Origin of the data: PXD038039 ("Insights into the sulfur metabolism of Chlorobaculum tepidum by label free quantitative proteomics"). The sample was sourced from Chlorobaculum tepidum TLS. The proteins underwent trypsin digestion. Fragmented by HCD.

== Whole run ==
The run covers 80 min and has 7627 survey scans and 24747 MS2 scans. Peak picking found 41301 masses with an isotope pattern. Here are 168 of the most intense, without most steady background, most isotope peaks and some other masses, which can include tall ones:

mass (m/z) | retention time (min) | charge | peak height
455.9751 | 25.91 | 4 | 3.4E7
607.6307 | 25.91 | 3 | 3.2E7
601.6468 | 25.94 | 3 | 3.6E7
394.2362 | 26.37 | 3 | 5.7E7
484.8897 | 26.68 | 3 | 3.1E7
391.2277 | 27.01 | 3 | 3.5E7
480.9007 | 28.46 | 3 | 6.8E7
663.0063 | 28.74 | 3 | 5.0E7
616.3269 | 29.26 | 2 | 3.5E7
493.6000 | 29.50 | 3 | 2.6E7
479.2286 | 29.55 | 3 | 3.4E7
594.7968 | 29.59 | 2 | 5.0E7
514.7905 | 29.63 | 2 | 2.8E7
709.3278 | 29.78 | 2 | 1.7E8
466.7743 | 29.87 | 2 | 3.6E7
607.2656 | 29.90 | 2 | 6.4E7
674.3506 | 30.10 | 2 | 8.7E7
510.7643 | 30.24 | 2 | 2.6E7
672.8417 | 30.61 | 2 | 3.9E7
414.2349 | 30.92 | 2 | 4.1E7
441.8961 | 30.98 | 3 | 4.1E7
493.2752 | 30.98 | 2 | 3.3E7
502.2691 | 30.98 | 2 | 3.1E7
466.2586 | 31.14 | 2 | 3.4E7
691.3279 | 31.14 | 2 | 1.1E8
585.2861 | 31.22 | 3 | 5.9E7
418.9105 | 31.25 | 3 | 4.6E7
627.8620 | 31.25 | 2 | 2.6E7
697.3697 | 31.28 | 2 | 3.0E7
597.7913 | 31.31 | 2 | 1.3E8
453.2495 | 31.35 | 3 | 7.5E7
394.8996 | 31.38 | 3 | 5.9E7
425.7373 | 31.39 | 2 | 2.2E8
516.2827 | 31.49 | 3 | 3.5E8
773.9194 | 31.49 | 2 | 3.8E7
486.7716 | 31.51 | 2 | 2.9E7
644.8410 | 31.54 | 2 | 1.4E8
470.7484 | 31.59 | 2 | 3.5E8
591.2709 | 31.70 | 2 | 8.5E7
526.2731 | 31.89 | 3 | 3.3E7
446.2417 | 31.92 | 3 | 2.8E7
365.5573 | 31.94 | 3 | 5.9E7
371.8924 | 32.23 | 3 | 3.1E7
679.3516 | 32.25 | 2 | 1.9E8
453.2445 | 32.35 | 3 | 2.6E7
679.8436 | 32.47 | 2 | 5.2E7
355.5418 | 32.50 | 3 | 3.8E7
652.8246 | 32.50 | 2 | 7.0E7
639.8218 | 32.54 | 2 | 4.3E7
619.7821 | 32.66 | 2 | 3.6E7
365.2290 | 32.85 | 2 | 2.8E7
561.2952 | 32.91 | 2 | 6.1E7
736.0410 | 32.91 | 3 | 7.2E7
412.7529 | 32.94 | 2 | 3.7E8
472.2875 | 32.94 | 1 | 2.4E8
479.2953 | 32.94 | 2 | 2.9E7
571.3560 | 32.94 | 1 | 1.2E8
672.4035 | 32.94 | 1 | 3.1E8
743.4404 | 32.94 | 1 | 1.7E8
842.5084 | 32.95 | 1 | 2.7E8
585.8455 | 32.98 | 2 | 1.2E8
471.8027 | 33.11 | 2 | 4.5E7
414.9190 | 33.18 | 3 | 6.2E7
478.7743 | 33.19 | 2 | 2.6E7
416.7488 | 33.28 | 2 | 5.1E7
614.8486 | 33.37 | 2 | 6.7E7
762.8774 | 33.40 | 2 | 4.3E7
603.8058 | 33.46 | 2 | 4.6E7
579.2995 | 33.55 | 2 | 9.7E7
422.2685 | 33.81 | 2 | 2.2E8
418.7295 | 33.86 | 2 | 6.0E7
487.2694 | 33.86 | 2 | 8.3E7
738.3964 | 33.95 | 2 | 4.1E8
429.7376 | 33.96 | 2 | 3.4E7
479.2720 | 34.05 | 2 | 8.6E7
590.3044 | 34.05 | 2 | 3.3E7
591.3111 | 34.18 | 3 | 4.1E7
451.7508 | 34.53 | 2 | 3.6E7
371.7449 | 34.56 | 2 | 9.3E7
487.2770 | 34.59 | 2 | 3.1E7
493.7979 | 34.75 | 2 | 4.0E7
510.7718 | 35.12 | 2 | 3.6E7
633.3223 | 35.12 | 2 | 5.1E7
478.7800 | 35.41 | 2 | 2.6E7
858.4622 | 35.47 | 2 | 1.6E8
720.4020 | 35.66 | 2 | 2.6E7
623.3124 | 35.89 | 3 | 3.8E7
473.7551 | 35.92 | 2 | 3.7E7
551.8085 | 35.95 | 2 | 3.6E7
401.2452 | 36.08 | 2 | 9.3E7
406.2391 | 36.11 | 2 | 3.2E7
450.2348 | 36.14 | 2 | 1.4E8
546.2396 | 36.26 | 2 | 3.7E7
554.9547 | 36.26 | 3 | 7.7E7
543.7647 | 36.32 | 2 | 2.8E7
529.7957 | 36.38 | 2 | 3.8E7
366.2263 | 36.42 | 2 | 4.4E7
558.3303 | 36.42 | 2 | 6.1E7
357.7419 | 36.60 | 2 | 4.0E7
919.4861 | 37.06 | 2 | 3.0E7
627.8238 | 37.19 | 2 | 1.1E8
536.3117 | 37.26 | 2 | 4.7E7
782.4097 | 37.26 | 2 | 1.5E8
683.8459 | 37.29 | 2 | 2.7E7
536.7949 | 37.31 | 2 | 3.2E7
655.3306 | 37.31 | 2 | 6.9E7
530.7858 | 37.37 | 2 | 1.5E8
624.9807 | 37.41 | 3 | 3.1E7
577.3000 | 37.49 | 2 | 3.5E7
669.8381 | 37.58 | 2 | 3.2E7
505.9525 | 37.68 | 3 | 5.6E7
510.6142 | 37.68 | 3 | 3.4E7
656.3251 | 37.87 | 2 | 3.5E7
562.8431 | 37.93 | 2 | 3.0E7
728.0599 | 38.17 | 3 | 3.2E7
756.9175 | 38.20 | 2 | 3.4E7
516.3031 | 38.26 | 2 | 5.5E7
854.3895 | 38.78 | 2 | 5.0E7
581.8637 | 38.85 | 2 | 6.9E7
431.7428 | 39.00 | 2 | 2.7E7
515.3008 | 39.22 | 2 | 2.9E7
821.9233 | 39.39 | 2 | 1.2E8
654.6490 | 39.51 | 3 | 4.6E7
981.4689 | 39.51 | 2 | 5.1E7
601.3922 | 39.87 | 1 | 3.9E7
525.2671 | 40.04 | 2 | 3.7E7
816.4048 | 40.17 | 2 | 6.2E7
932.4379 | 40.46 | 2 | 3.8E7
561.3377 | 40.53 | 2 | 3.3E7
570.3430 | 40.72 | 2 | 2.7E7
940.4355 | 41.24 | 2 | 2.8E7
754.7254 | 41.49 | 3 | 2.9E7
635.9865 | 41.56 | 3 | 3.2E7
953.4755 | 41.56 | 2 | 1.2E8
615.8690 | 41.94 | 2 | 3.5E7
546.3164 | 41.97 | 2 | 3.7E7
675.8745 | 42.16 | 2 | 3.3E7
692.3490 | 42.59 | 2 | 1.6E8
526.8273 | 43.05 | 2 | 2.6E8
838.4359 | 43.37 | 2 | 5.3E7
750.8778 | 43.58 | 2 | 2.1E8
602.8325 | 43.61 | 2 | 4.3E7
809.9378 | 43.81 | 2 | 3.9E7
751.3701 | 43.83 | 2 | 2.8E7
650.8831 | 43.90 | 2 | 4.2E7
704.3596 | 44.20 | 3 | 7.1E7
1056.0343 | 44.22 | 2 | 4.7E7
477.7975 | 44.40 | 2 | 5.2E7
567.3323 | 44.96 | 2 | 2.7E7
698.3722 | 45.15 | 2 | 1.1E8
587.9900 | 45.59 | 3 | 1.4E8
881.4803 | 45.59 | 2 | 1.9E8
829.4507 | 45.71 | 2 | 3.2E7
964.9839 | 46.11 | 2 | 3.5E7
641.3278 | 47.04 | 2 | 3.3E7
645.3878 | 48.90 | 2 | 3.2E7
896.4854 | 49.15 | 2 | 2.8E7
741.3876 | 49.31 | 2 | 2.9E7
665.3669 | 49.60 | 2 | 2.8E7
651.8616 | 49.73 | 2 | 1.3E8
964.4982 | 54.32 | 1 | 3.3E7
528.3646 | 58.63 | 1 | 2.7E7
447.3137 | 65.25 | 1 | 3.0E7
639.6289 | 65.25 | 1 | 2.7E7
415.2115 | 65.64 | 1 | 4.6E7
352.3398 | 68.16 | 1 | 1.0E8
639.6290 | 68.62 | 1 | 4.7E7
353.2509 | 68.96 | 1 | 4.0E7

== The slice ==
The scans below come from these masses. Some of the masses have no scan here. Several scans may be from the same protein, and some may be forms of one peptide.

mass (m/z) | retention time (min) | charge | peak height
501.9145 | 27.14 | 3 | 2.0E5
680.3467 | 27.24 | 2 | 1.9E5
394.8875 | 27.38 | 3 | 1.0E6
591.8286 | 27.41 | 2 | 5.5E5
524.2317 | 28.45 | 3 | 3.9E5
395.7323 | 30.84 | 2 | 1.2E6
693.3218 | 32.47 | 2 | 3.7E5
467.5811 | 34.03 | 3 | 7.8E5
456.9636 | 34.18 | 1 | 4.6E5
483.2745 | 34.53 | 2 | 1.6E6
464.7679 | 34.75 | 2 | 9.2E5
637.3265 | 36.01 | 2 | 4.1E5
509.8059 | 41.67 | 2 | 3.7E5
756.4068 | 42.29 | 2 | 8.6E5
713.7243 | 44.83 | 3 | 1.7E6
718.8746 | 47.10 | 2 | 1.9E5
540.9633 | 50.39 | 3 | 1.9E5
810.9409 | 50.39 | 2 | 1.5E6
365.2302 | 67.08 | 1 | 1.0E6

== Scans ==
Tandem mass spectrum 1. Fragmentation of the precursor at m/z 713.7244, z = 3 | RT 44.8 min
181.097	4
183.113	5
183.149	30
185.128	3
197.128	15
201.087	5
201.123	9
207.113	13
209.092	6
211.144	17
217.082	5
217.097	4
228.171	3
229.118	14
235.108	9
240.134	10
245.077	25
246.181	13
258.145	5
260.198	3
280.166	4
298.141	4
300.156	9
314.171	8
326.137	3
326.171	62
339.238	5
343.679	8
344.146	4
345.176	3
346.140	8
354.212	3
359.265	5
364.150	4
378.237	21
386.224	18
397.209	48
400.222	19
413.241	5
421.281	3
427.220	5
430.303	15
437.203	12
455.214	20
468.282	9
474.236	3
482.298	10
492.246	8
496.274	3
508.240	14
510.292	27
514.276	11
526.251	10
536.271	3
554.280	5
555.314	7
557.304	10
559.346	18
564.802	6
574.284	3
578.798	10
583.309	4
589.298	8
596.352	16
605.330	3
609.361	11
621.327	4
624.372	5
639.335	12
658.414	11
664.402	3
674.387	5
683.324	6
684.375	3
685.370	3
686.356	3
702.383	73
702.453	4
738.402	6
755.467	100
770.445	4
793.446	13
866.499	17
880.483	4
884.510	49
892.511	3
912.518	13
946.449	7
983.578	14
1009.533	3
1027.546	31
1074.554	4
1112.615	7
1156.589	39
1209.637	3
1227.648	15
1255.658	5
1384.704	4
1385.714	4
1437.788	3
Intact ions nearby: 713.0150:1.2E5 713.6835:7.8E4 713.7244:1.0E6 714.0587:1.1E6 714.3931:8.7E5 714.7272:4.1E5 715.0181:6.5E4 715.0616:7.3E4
Fragment matches: 246.181 y2, 359.265 y3, 430.303 y4, 559.346 y5, 658.414 y6, 755.467 y7, 378.237 y7²⁺, 884.510 y8, 983.578 y9, 1112.615 y10, 1227.648 y11, 1437.788 y13, 235.108 b2, 364.150 b3, 492.246 b4, 589.298 b5, 702.383 b6, 400.222 b7²⁺, 912.518 b8, 1027.546 b9, 514.276 b9²⁺, 1156.589 b10, 578.798 b10²⁺, 1255.658 b11, 1384.704 b12, 228.171 y2-H2O, 866.499 y8-H2O, 1209.637 y11-H2O, 217.097 b2-H2O, 346.140 b3-H2O, 474.236 b4-H2O, 684.375 b6-H2O, 1009.533 b9-H2O, 207.113 a2, 674.387 a6, 183.149 PI-CO internal, 185.128 AI internal, 197.128 PV internal, 201.087 EA internal, 201.123 ID-CO internal, 211.144 PI internal, 217.082 SE internal, 229.118 ID internal, 240.134 EK-H2O internal, 245.077 DE internal, 258.145 EK internal, 300.156 VEA internal, 314.171 EAI internal, 326.137 DEV-H2O internal, 326.171 PID internal, 339.238 KPI internal, 344.146 DEV internal, 345.176 SEK internal, 397.209 PVEA internal, 413.241 VEAI internal, 421.281 PIPI internal, 455.214 PIDE internal, 468.282 EKPI internal, 510.292 PVEAI internal, 554.280 PIDEV internal, 609.361 PVEAIV internal, 683.324 PIDEVE internal, 1385.714 b12 iso1
First choice: FSEKPIPIDEVEPVEAIVK (almost certain)

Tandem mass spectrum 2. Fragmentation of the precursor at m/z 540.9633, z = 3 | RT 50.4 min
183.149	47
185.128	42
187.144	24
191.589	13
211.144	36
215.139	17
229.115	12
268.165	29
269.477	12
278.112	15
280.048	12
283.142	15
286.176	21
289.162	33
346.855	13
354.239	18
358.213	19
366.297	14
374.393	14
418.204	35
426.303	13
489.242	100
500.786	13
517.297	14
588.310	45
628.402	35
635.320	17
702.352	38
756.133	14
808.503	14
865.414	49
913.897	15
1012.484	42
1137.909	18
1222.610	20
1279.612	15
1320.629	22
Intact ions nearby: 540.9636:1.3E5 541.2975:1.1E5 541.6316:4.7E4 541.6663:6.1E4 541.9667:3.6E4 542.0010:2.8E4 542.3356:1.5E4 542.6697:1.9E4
Fragment matches: 289.162 y3, 418.204 y4, 489.242 y5, 588.310 y6, 702.352 y7, 865.414 y8, 1012.484 y9, 1222.610 y11, 185.128 b2, 286.176 b3, 268.165 b3-H2O, 183.149 LP-CO internal, 187.144 IT-CO internal, 211.144 LP internal, 215.139 IT internal, 278.112 YN internal, 358.213 PIF internal, 635.320 PIFYN internal
First choice: AITLPIFYNVAEGGR (almost certain)

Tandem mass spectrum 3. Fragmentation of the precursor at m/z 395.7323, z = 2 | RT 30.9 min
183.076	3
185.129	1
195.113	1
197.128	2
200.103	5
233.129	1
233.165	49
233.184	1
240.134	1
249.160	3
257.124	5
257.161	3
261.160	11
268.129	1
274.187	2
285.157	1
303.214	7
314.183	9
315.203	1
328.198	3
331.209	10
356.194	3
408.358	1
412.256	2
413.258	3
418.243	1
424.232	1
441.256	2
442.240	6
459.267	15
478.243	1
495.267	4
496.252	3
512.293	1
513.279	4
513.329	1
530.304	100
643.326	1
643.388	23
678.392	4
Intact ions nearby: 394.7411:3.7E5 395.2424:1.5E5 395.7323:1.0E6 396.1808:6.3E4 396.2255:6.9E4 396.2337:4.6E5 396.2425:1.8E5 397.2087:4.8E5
Fragment matches: 274.187 y2, 331.209 y3, 459.267 y4, 530.304 y5, 643.388 y6, 261.160 b2, 257.161 y2-NH3, 441.256 y4-H2O, 513.279 y5-NH3, 314.183 b3-H2O, 442.240 b4-H2O, 233.165 a2, 185.129 LA internal, 200.103 AQ internal, 257.124 AQG internal, 285.157 QGV internal, 356.194 AQGV internal
First choice: FLAQGVR (almost certain)

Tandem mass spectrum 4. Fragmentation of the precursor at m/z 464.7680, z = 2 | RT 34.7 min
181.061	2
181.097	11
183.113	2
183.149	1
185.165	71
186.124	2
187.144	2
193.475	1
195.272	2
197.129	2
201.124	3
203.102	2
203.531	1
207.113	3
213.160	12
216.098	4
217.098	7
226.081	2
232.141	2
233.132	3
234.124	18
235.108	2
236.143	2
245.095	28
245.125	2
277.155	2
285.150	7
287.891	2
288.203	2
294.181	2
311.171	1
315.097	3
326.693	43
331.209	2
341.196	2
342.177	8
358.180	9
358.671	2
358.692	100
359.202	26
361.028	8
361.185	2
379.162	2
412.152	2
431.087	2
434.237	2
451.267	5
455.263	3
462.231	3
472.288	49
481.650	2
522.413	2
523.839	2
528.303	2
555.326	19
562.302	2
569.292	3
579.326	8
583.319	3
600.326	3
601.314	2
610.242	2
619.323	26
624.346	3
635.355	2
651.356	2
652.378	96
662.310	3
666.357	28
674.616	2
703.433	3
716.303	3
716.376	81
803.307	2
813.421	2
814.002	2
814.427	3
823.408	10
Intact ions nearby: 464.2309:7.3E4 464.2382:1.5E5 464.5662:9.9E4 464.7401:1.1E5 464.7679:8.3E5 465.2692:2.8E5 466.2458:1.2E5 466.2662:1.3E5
Fragment matches: 359.202 y3, 472.288 y4, 619.323 y5, 716.376 y6, 358.692 y6²⁺, 213.160 b2, 245.125 y2-NH3, 341.196 y3-H2O, 342.177 y3-NH3, 455.263 y4-NH3, 555.326 y5-CH4SO, 601.314 y5-H2O, 652.378 y6-CH4SO, 326.693 y6-CH4SO²⁺, 185.165 a2, 245.095 PM[+15.9949] internal, 358.180 IPM[+15.9949] internal
First choice: VIPM[+15.9949]LPSR (almost certain)

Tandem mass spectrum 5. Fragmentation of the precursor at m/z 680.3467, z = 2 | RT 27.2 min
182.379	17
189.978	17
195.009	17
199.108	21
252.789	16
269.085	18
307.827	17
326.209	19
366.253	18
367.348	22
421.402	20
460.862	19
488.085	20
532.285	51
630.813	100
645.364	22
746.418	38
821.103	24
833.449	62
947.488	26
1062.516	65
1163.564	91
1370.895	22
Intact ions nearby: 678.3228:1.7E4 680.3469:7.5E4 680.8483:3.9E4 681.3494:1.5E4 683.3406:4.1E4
Fragment matches: 532.285 y5, 645.364 y6, 746.418 y7, 833.449 y8, 947.488 y9, 1062.516 y10, 1163.564 y11, 630.813 y12²⁺, 199.108 PT internal
First choice: VPTDNSTLGQTAR (almost certain)

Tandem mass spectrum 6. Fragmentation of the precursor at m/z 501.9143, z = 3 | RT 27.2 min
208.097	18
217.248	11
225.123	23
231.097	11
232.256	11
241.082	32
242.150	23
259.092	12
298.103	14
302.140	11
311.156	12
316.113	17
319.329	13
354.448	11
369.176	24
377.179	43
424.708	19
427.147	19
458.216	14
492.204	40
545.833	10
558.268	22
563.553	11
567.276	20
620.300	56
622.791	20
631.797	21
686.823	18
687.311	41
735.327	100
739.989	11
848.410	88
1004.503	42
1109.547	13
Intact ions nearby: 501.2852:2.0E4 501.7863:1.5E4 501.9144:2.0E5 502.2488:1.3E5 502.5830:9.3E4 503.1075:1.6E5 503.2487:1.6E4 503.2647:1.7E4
Fragment matches: 377.179 y3, 492.204 y4, 620.300 y5, 735.327 y6, 848.410 y7, 424.708 y7²⁺, 1004.503 y9, 567.276 y10²⁺, 631.797 y11²⁺, 242.150 b2, 302.140 y5-NH3²⁺, 558.268 y10-H2O²⁺, 622.791 y11-H2O²⁺, 686.823 y12-H2O²⁺, 687.311 y12-NH3²⁺, 225.123 b2-NH3, 1109.547 b10-H2O, 231.097 EE-CO internal, 241.082 EE-H2O internal, 259.092 EE internal, 298.103 EEG-H2O internal, 316.113 EEG internal
First choice: LQEEGVIDKDSDR (almost certain)

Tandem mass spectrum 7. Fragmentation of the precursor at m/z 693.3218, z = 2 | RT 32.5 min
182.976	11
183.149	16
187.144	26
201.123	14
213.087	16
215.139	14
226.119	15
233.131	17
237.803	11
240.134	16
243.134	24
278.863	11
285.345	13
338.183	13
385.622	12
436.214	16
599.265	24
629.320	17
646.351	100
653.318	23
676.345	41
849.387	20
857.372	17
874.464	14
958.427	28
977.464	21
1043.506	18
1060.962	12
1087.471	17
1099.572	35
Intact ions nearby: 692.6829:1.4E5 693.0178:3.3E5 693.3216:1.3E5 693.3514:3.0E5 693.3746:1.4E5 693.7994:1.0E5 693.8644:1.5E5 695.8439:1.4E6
Fragment matches: 338.183 y2, 857.372 y6, 958.427 y7, 1087.471 y8, 676.345 y5-H2O, 599.265 y9-H2O²⁺
First choice: GIQETM[+31.9898]QDLYR (about even)

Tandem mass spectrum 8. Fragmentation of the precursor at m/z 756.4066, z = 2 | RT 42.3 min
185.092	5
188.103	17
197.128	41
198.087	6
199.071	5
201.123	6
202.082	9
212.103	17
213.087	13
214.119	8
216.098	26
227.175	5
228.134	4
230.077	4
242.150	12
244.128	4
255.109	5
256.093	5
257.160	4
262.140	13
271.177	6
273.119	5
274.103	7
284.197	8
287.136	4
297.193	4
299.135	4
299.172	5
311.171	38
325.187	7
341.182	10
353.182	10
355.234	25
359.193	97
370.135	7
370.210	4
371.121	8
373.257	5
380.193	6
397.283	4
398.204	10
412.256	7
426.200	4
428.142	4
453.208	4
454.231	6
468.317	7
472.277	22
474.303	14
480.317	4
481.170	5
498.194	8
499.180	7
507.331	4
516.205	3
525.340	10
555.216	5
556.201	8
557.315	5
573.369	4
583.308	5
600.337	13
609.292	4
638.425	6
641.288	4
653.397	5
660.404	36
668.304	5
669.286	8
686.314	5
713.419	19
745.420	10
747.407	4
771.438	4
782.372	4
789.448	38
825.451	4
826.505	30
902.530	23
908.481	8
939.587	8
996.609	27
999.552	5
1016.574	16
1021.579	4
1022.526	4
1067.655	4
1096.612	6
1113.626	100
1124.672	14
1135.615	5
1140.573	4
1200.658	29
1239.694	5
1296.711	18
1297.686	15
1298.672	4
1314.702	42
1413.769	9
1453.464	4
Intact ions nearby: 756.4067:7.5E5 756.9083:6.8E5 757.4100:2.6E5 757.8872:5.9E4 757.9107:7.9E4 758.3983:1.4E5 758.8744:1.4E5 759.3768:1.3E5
Fragment matches: 262.140 y2, 359.193 y3, 472.277 y4, 600.337 y5, 713.419 y6, 826.505 y7, 939.587 y8, 996.609 y9, 1067.655 y10, 1124.672 y11, 1239.694 y12, 1296.711 y13, 216.098 b2, 273.119 b3, 516.205 b6, 686.314 b8, 244.128 y2-H2O, 341.182 y3-H2O, 583.308 y5-NH3, 198.087 b2-H2O, 199.071 b2-NH3, 255.109 b3-H2O, 256.093 b3-NH3, 370.135 b4-H2O, 371.121 b4-NH3, 428.142 b5-NH3, 498.194 b6-H2O, 499.180 b6-NH3, 555.216 b7-H2O, 556.201 b7-NH3, 668.304 b8-H2O, 669.286 b8-NH3, 782.372 b9-NH3, 1022.526 b11-H2O, 1135.615 b12-H2O, 188.103 a2, 747.407 precursor-H2O²⁺, 230.077 GDG internal, 242.150 AGI internal, 274.103 TGD internal, 284.197 GIL internal, 299.172 GAGI internal, 355.234 LIQ internal, 397.283 GILI internal, 454.231 QIPD internal, 468.317 ILIQ internal
First choice: NTGDGAGILIQIPDK (almost certain)

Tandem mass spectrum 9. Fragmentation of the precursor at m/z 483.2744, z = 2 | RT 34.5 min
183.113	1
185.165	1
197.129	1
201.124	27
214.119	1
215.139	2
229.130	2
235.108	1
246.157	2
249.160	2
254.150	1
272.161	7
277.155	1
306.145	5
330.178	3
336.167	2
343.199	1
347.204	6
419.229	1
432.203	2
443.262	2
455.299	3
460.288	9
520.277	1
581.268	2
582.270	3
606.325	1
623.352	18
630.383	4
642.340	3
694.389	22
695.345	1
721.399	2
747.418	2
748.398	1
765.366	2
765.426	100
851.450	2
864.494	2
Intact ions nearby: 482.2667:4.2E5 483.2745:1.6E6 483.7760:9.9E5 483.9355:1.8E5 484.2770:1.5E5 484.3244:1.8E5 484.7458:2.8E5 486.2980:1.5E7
Fragment matches: 246.157 y2, 347.204 y3, 460.288 y4, 623.352 y5, 694.389 y6, 765.426 y7, 864.494 y8, 201.124 b2, 272.161 b3, 343.199 b4, 229.130 y2-NH3, 330.178 y3-NH3, 443.262 y4-NH3, 606.325 y5-NH3, 747.418 y7-H2O, 748.398 y7-NH3, 183.113 b2-H2O, 254.150 b3-H2O, 197.129 LT-H2O internal, 215.139 LT internal, 235.108 AY internal, 249.160 YL-CO internal, 277.155 YL internal, 306.145 AAY internal, 419.229 AAYL internal
First choice: TVAAYLTAR (almost certain)

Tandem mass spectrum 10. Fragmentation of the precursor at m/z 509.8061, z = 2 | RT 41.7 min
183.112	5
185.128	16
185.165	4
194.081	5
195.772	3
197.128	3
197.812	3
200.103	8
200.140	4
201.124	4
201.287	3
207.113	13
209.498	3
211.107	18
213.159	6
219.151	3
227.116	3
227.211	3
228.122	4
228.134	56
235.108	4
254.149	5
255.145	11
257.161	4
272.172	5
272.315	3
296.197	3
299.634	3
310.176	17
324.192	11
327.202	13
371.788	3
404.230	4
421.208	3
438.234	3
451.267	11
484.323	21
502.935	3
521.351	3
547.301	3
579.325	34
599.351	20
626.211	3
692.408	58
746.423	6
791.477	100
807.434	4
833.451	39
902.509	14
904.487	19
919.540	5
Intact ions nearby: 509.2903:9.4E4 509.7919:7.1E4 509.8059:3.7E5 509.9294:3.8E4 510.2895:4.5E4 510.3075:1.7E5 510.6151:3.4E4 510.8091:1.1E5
Fragment matches: 579.325 y5, 692.408 y6, 791.477 y7, 919.540 y8, 228.134 b2, 327.202 b3, 257.161 y2-NH3, 404.230 y3-NH3, 902.509 y8-NH3, 451.267 y8-H2O²⁺, 211.107 b2-NH3, 310.176 b3-NH3, 200.140 a2, 185.128 LA internal, 185.165 VL-CO internal, 207.113 SF-CO internal, 213.159 VL internal, 235.108 SF internal
First choice: VQVLASFVR (almost certain)

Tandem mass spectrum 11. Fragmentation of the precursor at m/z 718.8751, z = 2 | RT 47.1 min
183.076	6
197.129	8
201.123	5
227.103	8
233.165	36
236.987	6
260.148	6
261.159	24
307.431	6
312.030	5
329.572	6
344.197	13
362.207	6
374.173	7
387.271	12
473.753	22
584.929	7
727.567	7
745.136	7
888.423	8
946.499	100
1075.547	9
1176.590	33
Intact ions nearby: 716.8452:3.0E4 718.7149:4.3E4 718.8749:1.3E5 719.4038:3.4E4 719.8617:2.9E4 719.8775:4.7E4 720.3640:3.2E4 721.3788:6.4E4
Fragment matches: 387.271 y3, 946.499 y8, 473.753 y8²⁺, 1075.547 y9, 1176.590 y10, 261.159 b2, 362.207 b3, 344.197 b3-H2O, 233.165 a2, 227.103 EP internal, 374.173 PEF internal
First choice: FLTEPEFADLVR (highly likely)

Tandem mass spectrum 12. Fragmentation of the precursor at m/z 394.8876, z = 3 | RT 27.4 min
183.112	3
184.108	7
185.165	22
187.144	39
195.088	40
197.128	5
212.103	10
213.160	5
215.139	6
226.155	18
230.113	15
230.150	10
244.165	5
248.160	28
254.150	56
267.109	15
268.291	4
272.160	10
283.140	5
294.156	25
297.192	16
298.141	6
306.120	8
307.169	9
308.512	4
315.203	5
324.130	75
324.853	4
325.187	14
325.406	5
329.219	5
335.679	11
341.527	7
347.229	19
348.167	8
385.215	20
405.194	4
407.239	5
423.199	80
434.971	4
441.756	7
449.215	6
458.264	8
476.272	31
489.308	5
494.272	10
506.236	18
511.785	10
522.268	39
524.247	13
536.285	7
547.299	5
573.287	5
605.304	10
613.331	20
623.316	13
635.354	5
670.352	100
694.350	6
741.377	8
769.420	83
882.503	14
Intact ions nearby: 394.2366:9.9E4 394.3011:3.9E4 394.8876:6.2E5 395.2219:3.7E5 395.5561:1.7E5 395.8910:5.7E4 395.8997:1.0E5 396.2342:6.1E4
Fragment matches: 248.160 y2, 347.229 y3, 476.272 y4, 613.331 y5, 307.169 y5²⁺, 670.352 y6, 335.679 y6²⁺, 769.420 y7, 385.215 y7²⁺, 882.503 y8, 441.756 y8²⁺, 230.150 y2-H2O, 329.219 y3-H2O, 458.264 y4-H2O, 511.785 y10-H2O²⁺, 547.299 y11-H2O²⁺, 283.140 b4-H2O, 212.103 AGT-H2O internal, 230.113 AGT internal, 254.150 GTI-H2O internal, 272.160 GTI internal, 294.156 VGH internal, 306.120 GHE-H2O internal, 324.130 GHE internal, 407.239 IVGH internal, 423.199 VGHE internal
First choice: AAGTIVGHEVTK (almost certain)

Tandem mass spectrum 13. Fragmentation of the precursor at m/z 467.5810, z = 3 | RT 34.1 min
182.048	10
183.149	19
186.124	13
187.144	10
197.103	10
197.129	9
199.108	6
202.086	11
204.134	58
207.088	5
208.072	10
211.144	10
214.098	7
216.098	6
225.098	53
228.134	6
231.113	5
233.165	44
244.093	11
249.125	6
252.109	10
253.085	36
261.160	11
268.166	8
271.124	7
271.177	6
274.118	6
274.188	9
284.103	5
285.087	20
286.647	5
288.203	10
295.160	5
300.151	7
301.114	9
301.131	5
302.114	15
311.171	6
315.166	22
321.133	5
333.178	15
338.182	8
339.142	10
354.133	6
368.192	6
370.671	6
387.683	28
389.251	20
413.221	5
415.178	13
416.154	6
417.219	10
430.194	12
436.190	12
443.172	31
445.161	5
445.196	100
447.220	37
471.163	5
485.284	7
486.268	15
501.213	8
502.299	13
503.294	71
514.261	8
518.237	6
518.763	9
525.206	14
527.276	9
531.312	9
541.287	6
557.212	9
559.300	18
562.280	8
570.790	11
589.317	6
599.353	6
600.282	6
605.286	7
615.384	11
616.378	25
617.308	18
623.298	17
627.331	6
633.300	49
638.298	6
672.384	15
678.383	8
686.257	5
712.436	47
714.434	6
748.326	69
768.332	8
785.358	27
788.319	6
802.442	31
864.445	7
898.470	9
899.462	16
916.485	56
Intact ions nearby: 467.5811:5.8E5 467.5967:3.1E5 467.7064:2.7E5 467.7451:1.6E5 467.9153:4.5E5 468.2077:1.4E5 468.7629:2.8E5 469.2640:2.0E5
Fragment matches: 288.203 y2, 389.251 y3, 503.294 y4, 616.378 y5, 802.442 y7, 916.485 y8, 527.276 y9²⁺, 570.790 y10²⁺, 627.331 y11²⁺, 261.160 b2, 300.151 b5²⁺, 785.358 b7, 271.177 y2-NH3, 186.124 y3-H2O²⁺, 485.284 y4-H2O, 486.268 y4-NH3, 599.353 y5-NH3, 898.470 y8-H2O, 899.462 y8-NH3, 518.763 y9-NH3²⁺, 562.280 y10-NH3²⁺, 768.332 b7-NH3, 233.165 a2, 301.114 NGE internal, 321.133 SHN-H2O internal, 338.182 LSH internal, 339.142 SHN internal
First choice: FLSHNGEINTLR (almost certain)
Probable co-eluting peptide: KAM[+15.9949]GNVAPLVEVR (3+), giving 274.188 y2, 502.299 y4, 518.237 b5, 615.384 y5, 617.308 b6, 712.436 y6

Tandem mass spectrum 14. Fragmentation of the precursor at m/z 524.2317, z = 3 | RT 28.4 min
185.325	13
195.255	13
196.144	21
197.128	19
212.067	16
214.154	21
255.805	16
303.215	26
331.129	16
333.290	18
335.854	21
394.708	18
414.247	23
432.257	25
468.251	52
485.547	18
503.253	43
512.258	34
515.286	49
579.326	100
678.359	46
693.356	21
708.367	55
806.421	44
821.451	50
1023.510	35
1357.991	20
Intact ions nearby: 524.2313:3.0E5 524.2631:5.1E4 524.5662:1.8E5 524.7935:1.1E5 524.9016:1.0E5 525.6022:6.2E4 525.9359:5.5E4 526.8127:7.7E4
Fragment matches: 303.215 y2, 432.257 y3, 579.326 y4, 708.367 y5, 821.451 y6, 1023.510 y8, 512.258 y8²⁺, 414.247 y3-H2O, 503.253 y8-H2O²⁺
First choice: GNDNM[+15.9949]SDLEFERK (almost certain)

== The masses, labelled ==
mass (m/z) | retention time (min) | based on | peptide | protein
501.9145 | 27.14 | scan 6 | LQEEGVIDKDSDR | rnr
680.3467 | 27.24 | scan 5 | VPTDNSTLGQTAR | gltB
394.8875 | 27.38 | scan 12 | AAGTIVGHEVTK | gltB
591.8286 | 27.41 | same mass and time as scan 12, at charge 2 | AAGTIVGHEVTK | gltB
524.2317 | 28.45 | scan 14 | GNDNM[+15.9949]SDLEFERK | gltB
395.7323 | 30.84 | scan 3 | FLAQGVR | gltB
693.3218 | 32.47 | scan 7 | GIQETM[+31.9898]QDLYR (only a guess) | gltB, if the peptide is right
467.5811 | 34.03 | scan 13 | FLSHNGEINTLR | gltB
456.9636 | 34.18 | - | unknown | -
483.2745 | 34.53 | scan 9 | TVAAYLTAR | rnr
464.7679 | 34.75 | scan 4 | VIPM[+15.9949]LPSR | rnr
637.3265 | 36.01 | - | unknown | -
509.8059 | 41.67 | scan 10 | VQVLASFVR | rnr
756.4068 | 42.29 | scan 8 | NTGDGAGILIQIPDK | gltB
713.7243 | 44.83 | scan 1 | FSEKPIPIDEVEPVEAIVK | gltB
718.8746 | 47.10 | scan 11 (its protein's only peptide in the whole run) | FLTEPEFADLVR | scpB (rests on one peptide)
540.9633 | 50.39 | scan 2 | AITLPIFYNVAEGGR | gltB
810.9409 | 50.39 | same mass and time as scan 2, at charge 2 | AITLPIFYNVAEGGR | gltB
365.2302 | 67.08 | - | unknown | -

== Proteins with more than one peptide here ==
- Scans 1, 2, 3, 5, 8, 12, 13 and 14: 8 peptides of Glutamate synthase [NADPH] large chain (gltB, Q8KFC6). These scans cover residues 61-75, 132-144, 158-170, 254-265, 594-608, 868-886, 1176-1182 and 1279-1290 of its 1538 residues. Scan 7 may belong here too.
- Scans 4, 6, 9 and 10: 4 peptides of Ribonuclease R (rnr, Q8KF23). These scans cover residues 19-31, 319-326, 453-461 and 485-493 of its 720 residues.